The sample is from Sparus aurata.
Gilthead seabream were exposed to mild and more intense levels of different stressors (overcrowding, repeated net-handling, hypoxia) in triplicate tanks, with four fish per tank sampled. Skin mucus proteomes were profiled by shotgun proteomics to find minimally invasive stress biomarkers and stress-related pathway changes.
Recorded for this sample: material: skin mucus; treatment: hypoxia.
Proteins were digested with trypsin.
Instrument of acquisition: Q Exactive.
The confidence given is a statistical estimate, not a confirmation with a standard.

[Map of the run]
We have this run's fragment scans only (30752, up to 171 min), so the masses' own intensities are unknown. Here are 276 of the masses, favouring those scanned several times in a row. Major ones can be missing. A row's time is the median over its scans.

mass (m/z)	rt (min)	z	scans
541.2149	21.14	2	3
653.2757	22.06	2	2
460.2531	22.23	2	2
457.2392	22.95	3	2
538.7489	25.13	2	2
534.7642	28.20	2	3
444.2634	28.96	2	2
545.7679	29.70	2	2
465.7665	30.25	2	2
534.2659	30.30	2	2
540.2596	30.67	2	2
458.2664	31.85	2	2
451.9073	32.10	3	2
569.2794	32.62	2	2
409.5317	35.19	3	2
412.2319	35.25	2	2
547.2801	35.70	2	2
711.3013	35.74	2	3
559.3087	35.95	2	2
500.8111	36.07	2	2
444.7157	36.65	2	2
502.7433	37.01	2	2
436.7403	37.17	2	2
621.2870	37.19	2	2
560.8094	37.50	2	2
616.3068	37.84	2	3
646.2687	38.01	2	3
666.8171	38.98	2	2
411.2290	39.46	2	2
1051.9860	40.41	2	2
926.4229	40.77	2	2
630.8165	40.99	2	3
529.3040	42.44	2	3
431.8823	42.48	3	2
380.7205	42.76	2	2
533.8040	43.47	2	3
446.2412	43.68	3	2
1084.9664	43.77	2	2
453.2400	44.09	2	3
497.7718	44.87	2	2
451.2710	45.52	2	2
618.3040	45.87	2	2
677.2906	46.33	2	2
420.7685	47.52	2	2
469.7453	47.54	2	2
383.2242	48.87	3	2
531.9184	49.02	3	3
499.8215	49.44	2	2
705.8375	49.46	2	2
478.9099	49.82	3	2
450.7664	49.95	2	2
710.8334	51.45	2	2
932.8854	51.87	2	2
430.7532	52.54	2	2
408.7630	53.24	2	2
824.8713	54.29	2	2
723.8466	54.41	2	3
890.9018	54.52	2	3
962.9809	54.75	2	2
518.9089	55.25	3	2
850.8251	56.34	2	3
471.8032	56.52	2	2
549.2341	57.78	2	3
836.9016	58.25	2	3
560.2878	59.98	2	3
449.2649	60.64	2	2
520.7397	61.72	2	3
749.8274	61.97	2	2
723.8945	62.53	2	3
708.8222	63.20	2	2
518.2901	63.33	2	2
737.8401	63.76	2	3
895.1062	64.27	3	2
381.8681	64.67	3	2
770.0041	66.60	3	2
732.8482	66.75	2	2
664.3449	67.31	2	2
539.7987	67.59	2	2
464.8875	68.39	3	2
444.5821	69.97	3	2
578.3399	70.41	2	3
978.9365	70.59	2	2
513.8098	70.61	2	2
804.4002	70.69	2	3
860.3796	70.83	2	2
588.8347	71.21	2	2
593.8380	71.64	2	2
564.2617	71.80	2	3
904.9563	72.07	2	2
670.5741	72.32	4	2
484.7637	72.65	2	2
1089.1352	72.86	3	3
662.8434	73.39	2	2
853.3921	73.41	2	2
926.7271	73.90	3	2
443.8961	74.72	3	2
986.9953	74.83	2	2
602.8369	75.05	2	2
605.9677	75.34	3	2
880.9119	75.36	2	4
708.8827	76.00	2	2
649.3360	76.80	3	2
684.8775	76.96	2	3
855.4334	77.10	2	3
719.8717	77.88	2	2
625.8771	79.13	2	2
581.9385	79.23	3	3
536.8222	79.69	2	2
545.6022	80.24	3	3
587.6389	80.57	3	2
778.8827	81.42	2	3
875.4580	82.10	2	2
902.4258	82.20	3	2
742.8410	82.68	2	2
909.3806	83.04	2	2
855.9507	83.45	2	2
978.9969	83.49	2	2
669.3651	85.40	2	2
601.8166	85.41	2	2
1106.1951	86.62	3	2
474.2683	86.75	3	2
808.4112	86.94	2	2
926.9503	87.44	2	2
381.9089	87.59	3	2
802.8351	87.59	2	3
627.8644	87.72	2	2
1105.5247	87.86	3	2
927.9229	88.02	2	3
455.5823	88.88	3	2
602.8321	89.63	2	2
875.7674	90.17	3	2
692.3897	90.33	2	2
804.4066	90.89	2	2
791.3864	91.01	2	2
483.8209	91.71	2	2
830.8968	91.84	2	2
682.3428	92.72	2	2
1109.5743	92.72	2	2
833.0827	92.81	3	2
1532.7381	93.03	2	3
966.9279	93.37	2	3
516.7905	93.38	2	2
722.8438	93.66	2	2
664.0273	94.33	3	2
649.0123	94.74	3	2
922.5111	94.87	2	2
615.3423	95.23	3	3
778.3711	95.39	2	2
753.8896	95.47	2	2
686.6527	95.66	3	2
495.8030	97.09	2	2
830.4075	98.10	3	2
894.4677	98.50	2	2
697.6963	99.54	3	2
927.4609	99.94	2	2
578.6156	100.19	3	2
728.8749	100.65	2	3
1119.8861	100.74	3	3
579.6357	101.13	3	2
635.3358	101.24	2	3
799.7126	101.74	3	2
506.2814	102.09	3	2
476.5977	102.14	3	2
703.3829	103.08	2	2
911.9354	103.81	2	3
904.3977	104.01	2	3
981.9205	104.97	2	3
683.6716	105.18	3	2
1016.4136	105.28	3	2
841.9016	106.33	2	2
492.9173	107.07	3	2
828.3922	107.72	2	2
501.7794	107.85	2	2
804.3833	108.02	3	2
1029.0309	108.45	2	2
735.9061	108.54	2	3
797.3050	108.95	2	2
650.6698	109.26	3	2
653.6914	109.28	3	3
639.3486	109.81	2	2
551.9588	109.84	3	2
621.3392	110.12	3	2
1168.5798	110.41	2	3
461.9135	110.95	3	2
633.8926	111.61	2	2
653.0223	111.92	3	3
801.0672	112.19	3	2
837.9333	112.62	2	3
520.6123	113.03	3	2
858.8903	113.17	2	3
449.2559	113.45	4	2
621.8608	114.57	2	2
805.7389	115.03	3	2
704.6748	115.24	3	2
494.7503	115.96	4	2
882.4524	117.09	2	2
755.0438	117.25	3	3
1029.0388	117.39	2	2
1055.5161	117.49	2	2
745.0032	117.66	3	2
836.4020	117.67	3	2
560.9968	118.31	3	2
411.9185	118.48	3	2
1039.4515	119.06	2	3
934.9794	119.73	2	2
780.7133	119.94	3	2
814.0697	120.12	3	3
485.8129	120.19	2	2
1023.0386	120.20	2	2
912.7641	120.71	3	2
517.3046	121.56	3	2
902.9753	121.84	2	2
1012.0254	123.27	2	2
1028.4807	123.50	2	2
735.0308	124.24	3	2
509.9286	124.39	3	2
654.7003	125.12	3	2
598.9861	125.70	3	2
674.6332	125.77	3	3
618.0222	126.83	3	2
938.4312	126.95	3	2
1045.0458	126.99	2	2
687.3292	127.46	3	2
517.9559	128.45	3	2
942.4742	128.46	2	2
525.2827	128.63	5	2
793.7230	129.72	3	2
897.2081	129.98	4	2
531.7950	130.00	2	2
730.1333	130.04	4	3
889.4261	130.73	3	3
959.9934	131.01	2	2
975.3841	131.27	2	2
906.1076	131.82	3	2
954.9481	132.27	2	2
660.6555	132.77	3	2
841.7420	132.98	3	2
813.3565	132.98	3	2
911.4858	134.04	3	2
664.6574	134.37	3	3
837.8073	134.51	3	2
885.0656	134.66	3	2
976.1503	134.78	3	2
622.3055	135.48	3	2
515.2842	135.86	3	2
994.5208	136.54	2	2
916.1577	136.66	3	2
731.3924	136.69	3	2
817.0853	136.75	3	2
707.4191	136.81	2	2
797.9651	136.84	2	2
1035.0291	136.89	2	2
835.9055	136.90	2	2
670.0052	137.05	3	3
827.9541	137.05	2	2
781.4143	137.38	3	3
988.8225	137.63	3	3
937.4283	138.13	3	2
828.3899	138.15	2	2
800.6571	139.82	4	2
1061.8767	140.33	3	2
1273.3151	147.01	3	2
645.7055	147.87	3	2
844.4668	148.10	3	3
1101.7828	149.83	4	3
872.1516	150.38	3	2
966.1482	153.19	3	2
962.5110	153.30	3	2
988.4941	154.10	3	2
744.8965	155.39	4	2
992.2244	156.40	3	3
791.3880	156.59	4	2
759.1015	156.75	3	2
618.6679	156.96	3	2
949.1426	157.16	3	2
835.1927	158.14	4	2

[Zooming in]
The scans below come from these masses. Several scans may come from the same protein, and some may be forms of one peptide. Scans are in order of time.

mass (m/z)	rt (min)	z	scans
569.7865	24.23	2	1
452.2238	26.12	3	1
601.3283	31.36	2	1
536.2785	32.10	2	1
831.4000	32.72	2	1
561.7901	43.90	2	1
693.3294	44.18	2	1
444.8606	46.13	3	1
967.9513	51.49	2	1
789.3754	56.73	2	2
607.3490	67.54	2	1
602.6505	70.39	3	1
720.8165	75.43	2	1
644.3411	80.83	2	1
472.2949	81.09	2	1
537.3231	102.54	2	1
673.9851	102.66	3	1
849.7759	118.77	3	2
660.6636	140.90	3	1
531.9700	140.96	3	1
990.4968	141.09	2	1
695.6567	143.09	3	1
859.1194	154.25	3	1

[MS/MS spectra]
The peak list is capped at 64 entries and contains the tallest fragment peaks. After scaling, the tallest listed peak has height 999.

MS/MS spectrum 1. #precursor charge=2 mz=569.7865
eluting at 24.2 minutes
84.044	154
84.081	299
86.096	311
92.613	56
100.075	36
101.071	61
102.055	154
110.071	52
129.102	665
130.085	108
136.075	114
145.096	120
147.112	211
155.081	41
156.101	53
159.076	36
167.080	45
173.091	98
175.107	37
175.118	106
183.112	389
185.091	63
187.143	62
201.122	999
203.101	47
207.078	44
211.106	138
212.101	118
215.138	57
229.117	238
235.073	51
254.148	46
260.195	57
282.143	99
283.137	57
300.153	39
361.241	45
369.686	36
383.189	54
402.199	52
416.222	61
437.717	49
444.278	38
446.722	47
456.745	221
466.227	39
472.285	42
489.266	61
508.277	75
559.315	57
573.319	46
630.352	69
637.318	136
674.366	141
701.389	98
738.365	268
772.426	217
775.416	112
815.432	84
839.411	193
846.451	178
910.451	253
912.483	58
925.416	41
Likeliest peptide: EVATTEM[+15.9949]TLK
Probability: 99%
Protein: Keratin, type I cytoskeletal 13-like (LOC115576003, A0A671WE89) (or a close relative)
Fragment annotation:
imm E-H2O	84.044
imm K-NH3	84.081
imm L/I	86.096
a1	102.055
y1-H2O	129.102
y1-NH3	130.085
AT-CO internal	145.096
y1	147.112
AT-H2O internal	155.081
AT internal	173.091
TT-CO internal	175.107
TT-H2O internal	185.091
TL-CO internal	187.143
a2	201.122
TT internal	203.101
b2-H2O	211.106
TL internal	215.138
b2	229.117
y2	260.195
b3-H2O	282.143
b3	300.153
y3	361.241
y6^2	369.686
b4-H2O	383.189
y4-CH4SO	444.278
y8-H2O^2	446.722
y4	508.277
y5-CH4SO	573.319
y5	637.318
y6-CH4SO	674.366
y6	738.365
y7-CH4SO	775.416
y7	839.411
y8-CH4SO	846.451
y8	910.451

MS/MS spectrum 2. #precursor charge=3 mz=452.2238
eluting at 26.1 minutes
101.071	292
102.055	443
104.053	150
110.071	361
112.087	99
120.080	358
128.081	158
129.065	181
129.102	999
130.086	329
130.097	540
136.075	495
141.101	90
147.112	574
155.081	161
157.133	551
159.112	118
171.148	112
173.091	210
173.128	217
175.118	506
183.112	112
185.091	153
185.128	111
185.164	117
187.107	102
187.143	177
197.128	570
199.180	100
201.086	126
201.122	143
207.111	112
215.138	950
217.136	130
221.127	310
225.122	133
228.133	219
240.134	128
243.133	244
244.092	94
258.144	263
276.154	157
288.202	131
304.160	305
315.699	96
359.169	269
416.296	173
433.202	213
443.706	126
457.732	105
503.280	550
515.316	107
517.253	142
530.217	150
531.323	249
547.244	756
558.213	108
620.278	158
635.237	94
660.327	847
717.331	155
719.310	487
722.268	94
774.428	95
Likeliest peptide: QEHEQSLGGIEK
Probability: 90%
Protein: Golgin A4 (GOLGA4, A0A671YR02)
Fragment annotation:
a1	101.071
imm E	102.055
imm H	110.071
y1-H2O	129.102
y1-NH3	130.086
y1	147.112
y2-H2O	258.144
y2	276.154
y5	503.280
b5-NH3	635.237
b6-NH3	722.268

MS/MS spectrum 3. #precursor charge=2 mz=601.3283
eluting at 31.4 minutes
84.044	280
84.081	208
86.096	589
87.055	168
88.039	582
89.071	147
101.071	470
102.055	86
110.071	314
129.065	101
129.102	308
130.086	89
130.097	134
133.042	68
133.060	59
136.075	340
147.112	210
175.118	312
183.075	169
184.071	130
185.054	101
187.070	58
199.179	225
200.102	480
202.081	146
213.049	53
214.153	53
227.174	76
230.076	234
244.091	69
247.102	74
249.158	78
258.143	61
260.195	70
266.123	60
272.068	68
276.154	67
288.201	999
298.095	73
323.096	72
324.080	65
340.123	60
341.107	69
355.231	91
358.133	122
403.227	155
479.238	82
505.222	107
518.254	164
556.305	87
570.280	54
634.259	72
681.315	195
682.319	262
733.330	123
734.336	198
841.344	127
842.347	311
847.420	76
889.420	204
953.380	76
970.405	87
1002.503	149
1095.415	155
Likeliest peptide: LIQISNTNNGK
Probability: 90%
Protein: Exocyst complex component 1 (EXOC1, A0A671TT04)
Fragment annotation:
imm Q-NH3	84.044
imm K-NH3	84.081
imm L/I	86.096
imm N	87.055
imm Q	101.071
y1-H2O	129.102
y1-NH3	130.086
y1	147.112
a2	199.179
b2	227.174
b3	355.231
y9-H2O^2	479.238
y7	734.336
y8	847.420
Likely interfering peptide: NDQC[+57.0215]YDDIR (2+), giving y1 175.118, b2 230.076, y2 288.201, b3 358.133, y3 403.227, y4 518.254, y5 681.315, y6 841.344

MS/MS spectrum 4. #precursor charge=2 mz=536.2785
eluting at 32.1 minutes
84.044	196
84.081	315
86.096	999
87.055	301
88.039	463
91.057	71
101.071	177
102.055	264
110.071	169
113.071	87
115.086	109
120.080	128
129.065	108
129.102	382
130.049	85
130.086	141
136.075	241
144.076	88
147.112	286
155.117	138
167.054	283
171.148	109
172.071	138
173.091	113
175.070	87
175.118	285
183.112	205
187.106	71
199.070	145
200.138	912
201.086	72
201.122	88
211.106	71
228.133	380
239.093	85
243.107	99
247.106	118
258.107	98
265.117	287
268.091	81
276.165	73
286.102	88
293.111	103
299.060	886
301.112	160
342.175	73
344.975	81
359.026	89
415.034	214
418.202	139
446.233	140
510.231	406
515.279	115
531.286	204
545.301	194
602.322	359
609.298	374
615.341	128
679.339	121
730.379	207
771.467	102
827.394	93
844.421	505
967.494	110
Likeliest peptide: NLNQALNER
Probability: 99%
Protein: Golgin A4 (GOLGA4, A0A671YR02)
Fragment annotation:
imm E-H2O	84.044
imm L/I	86.096
a1	87.055
imm Q	101.071
imm E	102.055
y1	175.118
a2	200.138
b2-NH3	211.106
b2	228.133
b3	342.175
y3	418.202
y4	531.286
y5	602.322
y6	730.379
y7-NH3	827.394
y7	844.421

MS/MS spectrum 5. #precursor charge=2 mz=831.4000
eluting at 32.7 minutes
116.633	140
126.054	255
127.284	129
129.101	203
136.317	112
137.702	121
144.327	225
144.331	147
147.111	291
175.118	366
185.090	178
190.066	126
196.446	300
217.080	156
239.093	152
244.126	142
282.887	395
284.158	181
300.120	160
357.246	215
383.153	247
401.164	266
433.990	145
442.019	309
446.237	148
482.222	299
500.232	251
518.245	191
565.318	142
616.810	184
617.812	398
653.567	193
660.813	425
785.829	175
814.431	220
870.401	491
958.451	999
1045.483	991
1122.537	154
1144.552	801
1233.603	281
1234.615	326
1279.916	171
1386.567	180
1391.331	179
Likeliest peptide: SETTVVSPGTEGAPSSR
Probability: 90%
Protein: LIM domain and actin-binding protein 1-like (LOC115584052, A0A671YEX2)
Fragment annotation:
y1	175.118
b2	217.080
VSP internal	284.158
b3-H2O	300.120
b4-H2O	401.164
y4	446.237
b5-H2O	500.232
b5	518.245
y10	958.451
y11	1045.483
y12	1144.552

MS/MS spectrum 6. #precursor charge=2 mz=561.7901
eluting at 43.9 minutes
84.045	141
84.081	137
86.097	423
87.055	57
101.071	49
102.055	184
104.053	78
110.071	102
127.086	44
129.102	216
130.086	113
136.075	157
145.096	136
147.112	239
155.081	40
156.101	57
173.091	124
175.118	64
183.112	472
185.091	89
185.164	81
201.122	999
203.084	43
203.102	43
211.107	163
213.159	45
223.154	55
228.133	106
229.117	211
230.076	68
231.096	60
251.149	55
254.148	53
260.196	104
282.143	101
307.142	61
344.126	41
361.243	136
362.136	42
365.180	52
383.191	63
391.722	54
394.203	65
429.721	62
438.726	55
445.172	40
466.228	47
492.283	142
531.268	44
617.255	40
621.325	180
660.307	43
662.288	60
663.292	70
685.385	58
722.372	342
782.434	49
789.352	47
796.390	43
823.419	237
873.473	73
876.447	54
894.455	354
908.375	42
Compared with scan 1, this peptide measures about 15.99 Da lighter. Shared peaks include that scan's b2, y1, y2 and y3. Shifted by that mass: scan 1's y4 to 492.283, y5 to 621.325, y6 to 722.372, y7 to 823.419, y8 to 894.455.
Likeliest peptide: EVATTEMTLK
Probability: 99%
Protein: Keratin, type I cytoskeletal 13-like (LOC115576003, A0A671WE89) (or a close relative)
Fragment annotation:
imm E-H2O	84.045
imm K-NH3	84.081
imm L/I	86.097
a1	102.055
imm M	104.053
y1-H2O	129.102
y1-NH3	130.086
AT-CO internal	145.096
y1	147.112
AT-H2O internal	155.081
AT internal	173.091
TT-H2O internal	185.091
a2	201.122
TT internal	203.102
b2-H2O	211.107
b2	229.117
TE internal	231.096
y2	260.196
b3-H2O	282.143
TEM-H2O internal	344.126
y3	361.243
TEM internal	362.136
b4-H2O	383.191
y8-H2O^2	438.726
y4	492.283
y5	621.325
y6	722.372
y7	823.419
y8-H2O	876.447
y8	894.455

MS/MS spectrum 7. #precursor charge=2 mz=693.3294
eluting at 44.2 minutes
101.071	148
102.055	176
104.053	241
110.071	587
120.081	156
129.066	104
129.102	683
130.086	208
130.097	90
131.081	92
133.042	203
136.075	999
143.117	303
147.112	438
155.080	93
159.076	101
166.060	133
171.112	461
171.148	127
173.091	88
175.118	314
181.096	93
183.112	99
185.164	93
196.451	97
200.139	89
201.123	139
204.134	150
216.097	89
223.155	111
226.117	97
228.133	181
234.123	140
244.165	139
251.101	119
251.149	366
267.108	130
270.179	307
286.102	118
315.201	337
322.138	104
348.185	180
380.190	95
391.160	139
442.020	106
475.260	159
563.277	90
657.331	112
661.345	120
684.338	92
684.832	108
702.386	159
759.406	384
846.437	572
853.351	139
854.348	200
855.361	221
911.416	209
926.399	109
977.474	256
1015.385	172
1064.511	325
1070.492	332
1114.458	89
Likeliest peptide: SAYSMSGGAVSGGVR
Probability: 99%
Protein: Keratin, type I cytoskeletal 13-like (LOC115576003, A0A671WE89) (or a close relative)
Fragment annotation:
imm M	104.053
a2	131.081
imm Y	136.075
b2	159.076
y1	175.118
GAV internal	228.133
b3	322.138
b4-H2O	391.160
y5	475.260
y8	702.386
y9	759.406
y10	846.437
y11	977.474
y12	1064.511

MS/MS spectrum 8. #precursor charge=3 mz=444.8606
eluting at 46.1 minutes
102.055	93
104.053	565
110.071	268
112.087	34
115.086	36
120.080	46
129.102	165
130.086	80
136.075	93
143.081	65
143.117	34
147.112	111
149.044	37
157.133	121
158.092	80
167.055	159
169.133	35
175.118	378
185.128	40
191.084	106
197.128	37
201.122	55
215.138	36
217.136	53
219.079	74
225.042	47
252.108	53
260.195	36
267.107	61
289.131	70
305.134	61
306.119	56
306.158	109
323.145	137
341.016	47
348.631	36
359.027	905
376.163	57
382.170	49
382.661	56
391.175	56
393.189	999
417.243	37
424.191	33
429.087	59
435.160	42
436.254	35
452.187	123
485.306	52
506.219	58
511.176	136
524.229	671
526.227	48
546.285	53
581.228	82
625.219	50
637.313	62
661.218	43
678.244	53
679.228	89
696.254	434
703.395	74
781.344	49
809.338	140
Likeliest peptide: ANHEEDLMSMR
Probability: 99%
Protein: Keratin, type I cytoskeletal 13-like (LOC115576003, A0A671WE89) (or a close relative)
Fragment annotation:
imm E	102.055
imm M	104.053
imm H	110.071
imm R-NH3	112.087
a2	158.092
y1	175.118
MS-CO internal	191.084
MS internal	219.079
NH internal	252.108
HE internal	267.107
y2-NH3	289.131
b3-H2O	305.134
b3-NH3	306.119
y2	306.158
b3	323.145
b6^2	348.631
y3-NH3	376.163
y3	393.189
a4	424.191
b4-NH3	435.160
b4	452.187
y4-H2O	506.219
HEED internal	511.176
y4	524.229
b5	581.228
y5	637.313
b6-H2O	678.244
b6-NH3	679.228
b6	696.254
a7	781.344
b7	809.338

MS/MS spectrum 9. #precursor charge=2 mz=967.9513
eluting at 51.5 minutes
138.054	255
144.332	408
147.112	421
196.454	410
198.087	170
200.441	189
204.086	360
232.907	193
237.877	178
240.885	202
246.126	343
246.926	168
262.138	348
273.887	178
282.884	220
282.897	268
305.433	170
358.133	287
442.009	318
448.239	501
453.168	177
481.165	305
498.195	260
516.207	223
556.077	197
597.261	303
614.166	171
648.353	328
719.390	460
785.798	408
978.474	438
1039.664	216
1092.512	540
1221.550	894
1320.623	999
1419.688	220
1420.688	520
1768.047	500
Likeliest peptide: GENGSAVVENGSDASLSVDK
Probability: 99%
Protein: DAB adaptor protein 2 (DAB2, A0A671XHX1)
Fragment annotation:
y1	147.112
y2	262.138
b4	358.133
y4	448.239
b6-H2O	498.195
b6	516.207
b7-H2O	597.261
y6	648.353
y7	719.390
y10	978.474
y11	1092.512
y12	1221.550
y13	1320.623
y14	1419.688

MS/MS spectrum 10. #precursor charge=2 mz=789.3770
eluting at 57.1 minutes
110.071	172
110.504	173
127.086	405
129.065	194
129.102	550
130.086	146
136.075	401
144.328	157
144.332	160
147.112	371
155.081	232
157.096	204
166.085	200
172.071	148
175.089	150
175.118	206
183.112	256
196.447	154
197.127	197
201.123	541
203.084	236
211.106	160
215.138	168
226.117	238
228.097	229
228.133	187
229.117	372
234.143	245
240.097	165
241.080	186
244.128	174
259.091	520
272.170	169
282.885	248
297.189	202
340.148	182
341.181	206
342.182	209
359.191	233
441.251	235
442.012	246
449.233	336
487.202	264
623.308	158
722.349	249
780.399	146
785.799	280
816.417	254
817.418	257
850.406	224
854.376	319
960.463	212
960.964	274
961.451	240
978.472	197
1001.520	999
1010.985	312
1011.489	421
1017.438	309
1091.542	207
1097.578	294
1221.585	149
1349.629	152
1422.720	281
Likeliest peptide: EVEELQQC[+57.0215]LSQSK
Probability: 99%
Protein: Golgin A4 (GOLGA4, A0A671YR02)
Fragment annotation:
y1-H2O	129.102
y1-NH3	130.086
y1	147.112
a2	201.123
b2-H2O	211.106
b2	229.117
y2	234.143
b3-H2O	340.148
y4	449.233
b4	487.202
y6	722.349
y7	850.406
y8-H2O	960.463
y8	978.472
y9	1091.542
y11	1349.629

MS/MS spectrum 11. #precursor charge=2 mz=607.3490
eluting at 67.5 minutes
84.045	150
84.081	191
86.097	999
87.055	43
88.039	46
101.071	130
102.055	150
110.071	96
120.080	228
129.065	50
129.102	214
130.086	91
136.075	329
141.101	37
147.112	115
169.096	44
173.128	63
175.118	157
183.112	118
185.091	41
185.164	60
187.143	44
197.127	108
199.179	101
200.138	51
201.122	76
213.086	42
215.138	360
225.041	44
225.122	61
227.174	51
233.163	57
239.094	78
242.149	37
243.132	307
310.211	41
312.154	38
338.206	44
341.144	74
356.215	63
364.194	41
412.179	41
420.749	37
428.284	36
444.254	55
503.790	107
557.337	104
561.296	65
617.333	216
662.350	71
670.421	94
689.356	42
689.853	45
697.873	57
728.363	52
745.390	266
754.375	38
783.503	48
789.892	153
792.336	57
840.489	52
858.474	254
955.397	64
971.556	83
Likeliest peptide: ELILQSQNLR
Probability: 99%
Protein: Family with sequence similarity 83 member G (FAM83G, A0A671V3V3)
Fragment annotation:
imm E-H2O	84.045
imm L/I	86.097
imm N	87.055
imm Q	101.071
a1	102.055
y1	175.118
LI-CO internal	199.179
a2	215.138
b2-H2O	225.122
LI internal	227.174
LQ internal	242.149
b2	243.132
b3-H2O	338.206
b3	356.215
y6-H2O^2	364.194
y5	617.333
y6-NH3	728.363
y6	745.390
y7	858.474
y8	971.556

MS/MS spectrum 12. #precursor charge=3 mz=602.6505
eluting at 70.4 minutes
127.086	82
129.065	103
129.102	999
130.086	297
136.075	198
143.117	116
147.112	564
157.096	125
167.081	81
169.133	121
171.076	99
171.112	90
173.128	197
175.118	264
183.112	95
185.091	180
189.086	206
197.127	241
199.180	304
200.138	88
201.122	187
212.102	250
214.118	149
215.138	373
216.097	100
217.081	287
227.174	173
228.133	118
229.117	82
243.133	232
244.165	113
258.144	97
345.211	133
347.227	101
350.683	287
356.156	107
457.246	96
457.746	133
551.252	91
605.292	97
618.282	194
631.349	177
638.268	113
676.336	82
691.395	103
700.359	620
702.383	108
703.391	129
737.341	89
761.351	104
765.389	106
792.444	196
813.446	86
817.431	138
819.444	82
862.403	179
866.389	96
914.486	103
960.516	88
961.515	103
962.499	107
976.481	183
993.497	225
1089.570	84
Likeliest peptide: SELLAHNVELPSGNPTK
Probability: 90%
Protein: Thymopoietin a (tmpoa, A0A671V601)
Fragment annotation:
y1-H2O	129.102
y1-NH3	130.086
y1	147.112
a2	189.086
b2	217.081
y3	345.211
y7^2	350.683
PSGN internal	356.156
y7	700.359
b7	765.389
y8	813.446
b9	993.497

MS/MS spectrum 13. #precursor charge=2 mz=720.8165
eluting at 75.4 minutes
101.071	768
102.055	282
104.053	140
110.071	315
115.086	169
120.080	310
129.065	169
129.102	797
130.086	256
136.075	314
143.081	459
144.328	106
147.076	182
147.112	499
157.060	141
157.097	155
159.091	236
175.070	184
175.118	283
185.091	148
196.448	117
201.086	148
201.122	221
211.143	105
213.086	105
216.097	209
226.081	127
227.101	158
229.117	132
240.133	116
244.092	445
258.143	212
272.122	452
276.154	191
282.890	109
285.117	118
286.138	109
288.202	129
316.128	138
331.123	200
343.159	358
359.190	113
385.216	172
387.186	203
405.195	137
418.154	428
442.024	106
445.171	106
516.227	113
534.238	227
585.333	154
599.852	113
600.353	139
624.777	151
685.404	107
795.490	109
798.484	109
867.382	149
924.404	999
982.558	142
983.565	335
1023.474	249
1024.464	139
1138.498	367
Likeliest peptide: SSQDVGFWEEEK
Probability: 99%
Protein: LIM domain and actin-binding protein 1-like (LOC115584052, A0A671YEX2)
Fragment annotation:
imm Q	101.071
imm E	102.055
imm F	120.080
y1-H2O	129.102
y1-NH3	130.086
a2	147.076
y1	147.112
b2-H2O	157.060
imm W	159.091
b2	175.070
y2-H2O	258.143
DVG internal	272.122
y2	276.154
b3-H2O	285.117
SQD internal	331.123
QDV internal	343.159
y3-H2O	387.186
y3	405.195
b4	418.154
WEE internal	445.171
y4-H2O	516.227
y4	534.238
y10-H2O^2	624.777
y6	867.382
y7	924.404
y8	1023.474
y9	1138.498

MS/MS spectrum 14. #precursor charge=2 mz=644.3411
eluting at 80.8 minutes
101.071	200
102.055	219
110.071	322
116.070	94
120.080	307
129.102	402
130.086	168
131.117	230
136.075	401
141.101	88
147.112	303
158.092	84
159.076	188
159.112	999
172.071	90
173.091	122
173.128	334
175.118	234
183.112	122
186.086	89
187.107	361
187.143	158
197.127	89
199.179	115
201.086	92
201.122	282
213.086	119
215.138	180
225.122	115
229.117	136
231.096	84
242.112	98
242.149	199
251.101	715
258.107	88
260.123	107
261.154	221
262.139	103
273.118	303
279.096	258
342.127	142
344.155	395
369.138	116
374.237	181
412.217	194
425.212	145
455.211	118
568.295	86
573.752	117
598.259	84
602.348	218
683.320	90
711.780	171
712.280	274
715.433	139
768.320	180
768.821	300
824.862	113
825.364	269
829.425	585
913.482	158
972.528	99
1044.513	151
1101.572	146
Likeliest peptide: SVEEQIDILNK
Probability: 99%
Protein: E3 ubiquitin protein ligase (RNF20, A0A671WVH7)
Fragment annotation:
imm Q	101.071
imm E	102.055
y1-H2O	129.102
y1-NH3	130.086
y1	147.112
a2	159.112
b2	187.107
y2	261.154
y3	374.237
y5	602.348
y6	715.433
y8	972.528
y9	1101.572

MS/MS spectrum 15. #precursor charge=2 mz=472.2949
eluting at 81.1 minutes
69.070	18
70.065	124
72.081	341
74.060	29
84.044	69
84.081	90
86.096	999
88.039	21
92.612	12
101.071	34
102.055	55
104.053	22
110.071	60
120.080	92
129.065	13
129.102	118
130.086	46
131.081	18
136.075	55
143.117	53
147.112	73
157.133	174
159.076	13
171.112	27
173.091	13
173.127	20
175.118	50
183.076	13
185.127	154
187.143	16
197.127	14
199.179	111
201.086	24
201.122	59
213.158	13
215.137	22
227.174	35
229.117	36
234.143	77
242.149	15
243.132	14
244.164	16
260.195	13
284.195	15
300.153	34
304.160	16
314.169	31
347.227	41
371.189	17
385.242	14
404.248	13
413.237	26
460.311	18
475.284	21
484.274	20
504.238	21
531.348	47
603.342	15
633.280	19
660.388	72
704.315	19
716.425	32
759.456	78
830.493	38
Likeliest peptide: LAVEALISK
Probability: 99%
Protein: Family with sequence similarity 83 member G (FAM83G, A0A671V3V3)
Fragment annotation:
imm V	72.081
imm E-H2O	84.044
imm K-NH3	84.081
imm L/I	86.096
imm E	102.055
y1-H2O	129.102
y1-NH3	130.086
AV-CO internal	143.117
y1	147.112
a2	157.133
AV internal	171.112
EA-CO internal	173.091
IS-CO internal	173.127
EA-H2O internal	183.076
b2	185.127
LI-CO internal	199.179
EA internal	201.086
IS internal	201.122
LI internal	227.174
VE internal	229.117
y2	234.143
b3	284.195
AVE internal	300.153
EAL internal	314.169
y3	347.227
AVEA internal	371.189
a4	385.242
b4	413.237
y4	460.311
b5	484.274
y5	531.348
y6	660.388
y7	759.456
y8	830.493

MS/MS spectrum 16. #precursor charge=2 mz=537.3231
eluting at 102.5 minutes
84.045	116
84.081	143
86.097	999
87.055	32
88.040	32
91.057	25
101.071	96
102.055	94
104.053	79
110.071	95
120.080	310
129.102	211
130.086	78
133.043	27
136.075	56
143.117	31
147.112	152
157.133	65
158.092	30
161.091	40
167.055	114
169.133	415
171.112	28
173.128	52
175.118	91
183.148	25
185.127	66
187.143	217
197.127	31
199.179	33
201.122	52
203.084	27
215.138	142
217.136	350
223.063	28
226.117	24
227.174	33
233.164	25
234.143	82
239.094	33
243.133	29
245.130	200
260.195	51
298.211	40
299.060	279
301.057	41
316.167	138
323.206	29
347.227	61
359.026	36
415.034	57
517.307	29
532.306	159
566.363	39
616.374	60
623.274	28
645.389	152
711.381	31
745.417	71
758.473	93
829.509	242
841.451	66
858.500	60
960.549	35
Likeliest peptide: LMALLGQSLK
Probability: 99%
Protein: WD40 repeat-containing protein SMU1 (SMU1, A0A671UDJ6)
Fragment annotation:
imm Q-NH3	84.045
imm K-NH3	84.081
imm L/I	86.097
imm Q	101.071
imm M	104.053
y1-H2O	129.102
y1-NH3	130.086
LG-CO internal	143.117
y1	147.112
AL-CO internal	157.133
LG internal	171.112
SL-CO internal	173.128
AL internal	185.127
LL-CO internal	199.179
SL internal	201.122
MA internal	203.084
a2	217.136
LL internal	227.174
b2	245.130
y2	260.195
ALL internal	298.211
b3	316.167
y3	347.227
y5	532.306
y6	645.389
y7	758.473
y8	829.509
y9	960.549

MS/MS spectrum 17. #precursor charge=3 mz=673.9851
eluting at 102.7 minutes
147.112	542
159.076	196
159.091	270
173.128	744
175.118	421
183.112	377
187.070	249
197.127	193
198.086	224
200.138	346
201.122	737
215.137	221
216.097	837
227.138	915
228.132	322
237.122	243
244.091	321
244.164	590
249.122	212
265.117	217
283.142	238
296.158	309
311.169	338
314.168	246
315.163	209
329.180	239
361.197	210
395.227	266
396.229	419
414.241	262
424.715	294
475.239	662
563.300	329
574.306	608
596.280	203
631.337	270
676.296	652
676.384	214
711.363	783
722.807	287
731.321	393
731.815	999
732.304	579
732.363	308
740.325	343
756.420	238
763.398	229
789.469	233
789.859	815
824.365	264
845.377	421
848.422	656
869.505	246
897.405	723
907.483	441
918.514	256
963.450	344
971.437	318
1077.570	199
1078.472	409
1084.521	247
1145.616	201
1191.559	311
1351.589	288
Likeliest peptide: [+42.0106]-ALSQVQC[+57.0215]LDDHHVNWR
Probability: 99%
Protein: Family with sequence similarity 83 member G (FAM83G, A0A671V3V3)
Fragment annotation:
imm W	159.091
LS-CO internal	173.128
y1	175.118
LS-H2O internal	183.112
SQ-H2O internal	198.086
QV-CO internal	200.138
LS internal	201.122
SQ internal	216.097
b2	227.138
QV internal	228.132
b3-H2O	296.158
LSQ-H2O internal	311.169
b3	314.168
SQV internal	315.163
LSQ internal	329.180
y2	361.197
y6^2	424.715
y3	475.239
y4	574.306
y9^2	596.280
y10^2	676.296
y5	711.363
y11-H2O^2	731.321
y11-NH3^2	731.815
y11^2	740.325
y12^2	789.859
y13-NH3^2	845.377
y6	848.422
y14^2	897.405
y7	963.450
y8	1078.472
y9	1191.559
y10	1351.589

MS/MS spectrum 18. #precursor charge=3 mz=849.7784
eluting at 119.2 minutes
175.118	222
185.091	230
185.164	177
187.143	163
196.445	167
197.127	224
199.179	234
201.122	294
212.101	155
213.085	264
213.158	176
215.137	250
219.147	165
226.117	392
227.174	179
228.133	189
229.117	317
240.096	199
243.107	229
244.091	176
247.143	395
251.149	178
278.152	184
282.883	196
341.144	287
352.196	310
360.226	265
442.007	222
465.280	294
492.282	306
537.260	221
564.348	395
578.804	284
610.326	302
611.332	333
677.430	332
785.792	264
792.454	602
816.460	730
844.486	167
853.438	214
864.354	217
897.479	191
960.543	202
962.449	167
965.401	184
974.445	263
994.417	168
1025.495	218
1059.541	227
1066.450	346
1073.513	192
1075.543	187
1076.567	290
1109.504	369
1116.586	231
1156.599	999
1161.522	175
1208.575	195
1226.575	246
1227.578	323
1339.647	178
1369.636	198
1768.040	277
Likeliest peptide: TLHLVIDPASSEQPDQPQVTLMK
Probability: 99%
Protein: Family with sequence similarity 83 member G (FAM83G, A0A671V3V3)
Fragment annotation:
a2	187.143
b2-H2O	197.127
b2	215.137
y2	278.152
QPD internal	341.144
b3	352.196
b4	465.280
y4	492.282
b5	564.348
y10^2	578.804
b6	677.430
b7	792.454
y7	816.460
b9	960.543
y9	1059.541
y10	1156.599

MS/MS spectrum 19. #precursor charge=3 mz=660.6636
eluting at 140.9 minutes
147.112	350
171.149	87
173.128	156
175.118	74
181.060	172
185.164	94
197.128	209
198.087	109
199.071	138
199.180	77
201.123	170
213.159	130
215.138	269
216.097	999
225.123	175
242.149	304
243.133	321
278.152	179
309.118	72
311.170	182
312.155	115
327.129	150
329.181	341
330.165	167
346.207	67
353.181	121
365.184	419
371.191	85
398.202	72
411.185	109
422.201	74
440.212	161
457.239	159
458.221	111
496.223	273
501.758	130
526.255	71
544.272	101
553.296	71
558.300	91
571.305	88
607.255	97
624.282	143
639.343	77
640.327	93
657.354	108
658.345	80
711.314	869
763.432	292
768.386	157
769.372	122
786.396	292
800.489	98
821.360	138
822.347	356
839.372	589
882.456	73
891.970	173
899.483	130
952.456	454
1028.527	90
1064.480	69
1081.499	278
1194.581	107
Likeliest peptide: SQLQSLEIELQSQMSMK
Probability: 99%
Protein: Keratin, type I cytoskeletal 13-like (LOC115576003, A0A671WE89) (or a close relative)
Fragment annotation:
y1	147.112
SL-CO internal	173.128
b2-H2O	198.087
b2-NH3	199.071
SL internal	201.123
LE-CO internal	215.138
b2	216.097
LE-H2O internal	225.123
QL internal	242.149
LE internal	243.133
y2	278.152
b3-H2O	311.170
b3-NH3	312.155
b3	329.181
SLE internal	330.165
ELQ-H2O internal	353.181
y3	365.184
ELQ internal	371.191
y7-H2O^2	411.185
b4-NH3	440.212
b4	457.239
QSLE internal	458.221
y4	496.223
b5-H2O	526.255
b5	544.272
y5-NH3	607.255
y5	624.282
b6-H2O	639.343
b6-NH3	640.327
b6	657.354
y6	711.314
b7-H2O	768.386
b7-NH3	769.372
b7	786.396
y7-H2O	821.360
y7-NH3	822.347
y7	839.372
b8-NH3	882.456
b8	899.483
y8	952.456
b9	1028.527
y9-NH3	1064.480
y9	1081.499
y10	1194.581

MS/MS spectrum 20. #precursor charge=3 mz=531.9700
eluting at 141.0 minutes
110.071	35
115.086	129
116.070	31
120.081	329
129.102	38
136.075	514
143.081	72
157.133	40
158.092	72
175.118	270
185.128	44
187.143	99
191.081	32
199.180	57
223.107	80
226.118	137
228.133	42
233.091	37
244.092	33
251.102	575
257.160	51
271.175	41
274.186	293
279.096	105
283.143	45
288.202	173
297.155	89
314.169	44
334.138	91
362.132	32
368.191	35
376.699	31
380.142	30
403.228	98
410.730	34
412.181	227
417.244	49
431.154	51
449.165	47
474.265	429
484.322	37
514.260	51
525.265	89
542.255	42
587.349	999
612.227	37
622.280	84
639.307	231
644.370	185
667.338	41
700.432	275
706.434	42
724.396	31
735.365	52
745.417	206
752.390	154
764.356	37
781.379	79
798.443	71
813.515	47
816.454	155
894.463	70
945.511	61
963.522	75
Likeliest peptide: AAPQADLNLILAEVR
Probability: 99%
Protein: Keratin, type I cytoskeletal 13-like (LOC115576003, A0A671WE89) (or a close relative)
Fragment annotation:
a2	115.086
b2	143.081
y1-NH3	158.092
y1	175.118
y2-NH3	257.160
y2	274.186
APQ internal	297.155
LAE internal	314.169
b4	368.191
y3	403.228
PQAD internal	412.181
y4	474.265
PQADL internal	525.265
y5	587.349
PQADLN internal	639.307
b7	667.338
y6	700.432
b8-NH3	764.356
b8	781.379
y7	813.515
b9	894.463

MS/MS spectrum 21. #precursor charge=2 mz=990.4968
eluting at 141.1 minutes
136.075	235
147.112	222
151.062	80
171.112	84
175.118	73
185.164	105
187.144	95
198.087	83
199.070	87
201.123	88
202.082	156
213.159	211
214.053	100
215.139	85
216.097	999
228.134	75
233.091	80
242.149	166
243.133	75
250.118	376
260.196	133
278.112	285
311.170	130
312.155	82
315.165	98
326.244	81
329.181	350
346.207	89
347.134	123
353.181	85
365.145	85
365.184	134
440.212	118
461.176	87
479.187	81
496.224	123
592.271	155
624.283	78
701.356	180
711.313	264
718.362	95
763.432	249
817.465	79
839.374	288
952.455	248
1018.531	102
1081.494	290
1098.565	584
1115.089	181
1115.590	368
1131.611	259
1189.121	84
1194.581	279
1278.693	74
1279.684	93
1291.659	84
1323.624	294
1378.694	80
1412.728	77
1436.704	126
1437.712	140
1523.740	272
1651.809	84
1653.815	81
The same neutral mass as scan 19, in a different charge state and at about the same time. The peaks in common include scan 19's y3, y4, y5, y6, y7, y8, y9 and y10.
Likeliest peptide: SQLQSLEIELQSQMSMK
Probability: 99%
Protein: Keratin, type I cytoskeletal 13-like (LOC115576003, A0A671WE89) (or a close relative)
Fragment annotation:
y1	147.112
b2-H2O	198.087
b2-NH3	199.070
SL internal	201.123
LE-CO internal	215.139
b2	216.097
QL internal	242.149
LE internal	243.133
b3-H2O	311.170
b3-NH3	312.155
b3	329.181
SQM internal	347.134
y3	365.184
b4-NH3	440.212
y4	496.224
y5	624.283
y6	711.313
y7	839.374
y8	952.455
y9	1081.494
y10	1194.581
y11	1323.624
y12	1436.704
y12 M+1	1437.712
y13	1523.740
y14	1651.809

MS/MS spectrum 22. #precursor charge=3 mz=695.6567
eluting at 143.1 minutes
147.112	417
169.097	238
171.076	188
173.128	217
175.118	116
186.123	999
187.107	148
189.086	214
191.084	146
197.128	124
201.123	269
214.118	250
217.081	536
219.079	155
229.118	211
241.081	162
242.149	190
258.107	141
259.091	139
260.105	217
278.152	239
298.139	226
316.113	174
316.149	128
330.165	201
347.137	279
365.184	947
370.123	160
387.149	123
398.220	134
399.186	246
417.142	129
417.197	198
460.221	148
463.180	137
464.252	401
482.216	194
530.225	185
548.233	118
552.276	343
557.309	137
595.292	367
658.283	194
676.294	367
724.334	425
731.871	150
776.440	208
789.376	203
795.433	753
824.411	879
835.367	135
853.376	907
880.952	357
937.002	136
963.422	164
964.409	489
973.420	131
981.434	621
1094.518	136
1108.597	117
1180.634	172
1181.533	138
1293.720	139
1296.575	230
Likeliest peptide: TDLSMQIDSLQEEMVSMK
Probability: 99%
Protein: Keratin, type I cytoskeletal 13-like (LOC115576003, A0A671WE89) (or a close relative)
Fragment annotation:
y1	147.112
VS-H2O internal	169.097
LS-CO internal	173.128
VS internal	187.107
a2	189.086
SM-CO internal	191.084
LS internal	201.123
b2	217.081
SM internal	219.079
DL internal	229.118
EE-H2O internal	241.081
QI internal	242.149
QE internal	258.107
EE internal	259.091
MQ internal	260.105
y2	278.152
DLS-H2O internal	298.139
DLS internal	316.149
b3	330.165
SMQ internal	347.137
y3	365.184
QEE internal	387.149
b4-H2O	399.186
b4	417.197
LSMQ internal	460.221
y4	464.252
y8-H2O^2	482.216
b5-H2O	530.225
b5	548.233
y5	595.292
b6-H2O	658.283
b6	676.294
y6	724.334
b7	789.376
y7-H2O	835.367
y7	853.376
y8-H2O	963.422
y8-NH3	964.409
b9-H2O	973.420
y8	981.434
y9	1094.518
y11	1296.575

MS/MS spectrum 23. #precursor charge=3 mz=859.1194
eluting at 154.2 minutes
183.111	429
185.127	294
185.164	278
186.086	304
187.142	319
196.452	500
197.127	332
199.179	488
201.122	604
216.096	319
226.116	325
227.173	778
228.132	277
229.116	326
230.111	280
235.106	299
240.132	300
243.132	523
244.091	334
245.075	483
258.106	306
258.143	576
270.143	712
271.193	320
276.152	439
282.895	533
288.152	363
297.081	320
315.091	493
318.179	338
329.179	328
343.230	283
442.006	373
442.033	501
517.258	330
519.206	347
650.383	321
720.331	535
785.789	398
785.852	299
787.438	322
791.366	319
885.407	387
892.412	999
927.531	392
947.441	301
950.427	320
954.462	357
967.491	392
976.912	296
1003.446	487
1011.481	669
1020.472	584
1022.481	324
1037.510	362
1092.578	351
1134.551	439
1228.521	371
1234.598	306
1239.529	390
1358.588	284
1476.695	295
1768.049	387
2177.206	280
Likeliest peptide: SSILGSLLSQLNQTLQTANQMAEK
Probability: 90%
Protein: N-alpha-acetyltransferase 25, NatB auxiliary subunit (NAA25, A0A671UG68)
Fragment annotation:
y2-H2O	258.143
b3-H2O	270.143
y2	276.152
b3	288.152
y3-H2O	329.179
y6	720.331
y7	791.366
y8	892.412
y9-NH3	1003.446
y9	1020.472
y11	1234.598
y13	1476.695

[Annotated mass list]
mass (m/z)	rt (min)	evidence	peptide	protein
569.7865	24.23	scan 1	EVATTEM[+15.9949]TLK	Keratin, type I cytoskeletal 13-like (A0A671WE89) (or a close relative)
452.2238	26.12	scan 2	QEHEQSLGGIEK	GOLGA4
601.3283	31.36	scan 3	LIQISNTNNGK	EXOC1
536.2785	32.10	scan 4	NLNQALNER	GOLGA4
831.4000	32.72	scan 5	SETTVVSPGTEGAPSSR	LIM domain and actin-binding protein 1-like (A0A671YEX2)
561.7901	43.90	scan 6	EVATTEMTLK	Keratin, type I cytoskeletal 13-like (A0A671WE89) (or a close relative)
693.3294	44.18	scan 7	SAYSMSGGAVSGGVR	Keratin, type I cytoskeletal 13-like (A0A671WE89) (or a close relative)
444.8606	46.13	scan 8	ANHEEDLMSMR	Keratin, type I cytoskeletal 13-like (A0A671WE89) (or a close relative)
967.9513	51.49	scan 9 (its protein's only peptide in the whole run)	GENGSAVVENGSDASLSVDK	DAB2 (rests on one peptide)
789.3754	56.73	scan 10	EVEELQQC[+57.0215]LSQSK	GOLGA4
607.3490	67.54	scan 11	ELILQSQNLR	FAM83G
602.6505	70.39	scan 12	SELLAHNVELPSGNPTK	tmpoa
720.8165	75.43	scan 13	SSQDVGFWEEEK	LIM domain and actin-binding protein 1-like (A0A671YEX2)
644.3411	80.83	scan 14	SVEEQIDILNK	RNF20
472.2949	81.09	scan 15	LAVEALISK	FAM83G
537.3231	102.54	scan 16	LMALLGQSLK	SMU1
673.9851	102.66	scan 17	[+42.0106]-ALSQVQC[+57.0215]LDDHHVNWR	FAM83G
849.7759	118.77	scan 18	TLHLVIDPASSEQPDQPQVTLMK	FAM83G
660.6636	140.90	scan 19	SQLQSLEIELQSQMSMK	Keratin, type I cytoskeletal 13-like (A0A671WE89) (or a close relative)
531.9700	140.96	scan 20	AAPQADLNLILAEVR	Keratin, type I cytoskeletal 13-like (A0A671WE89) (or a close relative)
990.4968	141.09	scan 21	SQLQSLEIELQSQMSMK	Keratin, type I cytoskeletal 13-like (A0A671WE89) (or a close relative)
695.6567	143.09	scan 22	TDLSMQIDSLQEEMVSMK	Keratin, type I cytoskeletal 13-like (A0A671WE89) (or a close relative)
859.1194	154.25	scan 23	SSILGSLLSQLNQTLQTANQMAEK	NAA25

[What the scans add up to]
- Scans 1, 6, 7, 8, 19, 20, 21 and 22: 6 peptides of Keratin, type I cytoskeletal 13-like (LOC115576003, A0A671WE89). These scans cover residues 25-39, 219-247, 260-274, 302-311 and 322-338 of its 409 residues.
- Scans 2, 4 and 10: 3 peptides of Golgin A4 (GOLGA4, A0A671YR02). These scans cover residues 783-794, 837-849 and 1154-1162 of its 2044 residues.
- Scans 5 and 13: 2 peptides of LIM domain and actin-binding protein 1-like (LOC115584052, A0A671YEX2). These scans cover residues 453-469 and 628-639 of its 668 residues.
- Scans 11, 15, 17 and 18: 4 peptides of Family with sequence similarity 83 member G (FAM83G, A0A671V3V3). These scans cover residues 2-17, 33-41, 584-606 and 729-738 of its 871 residues.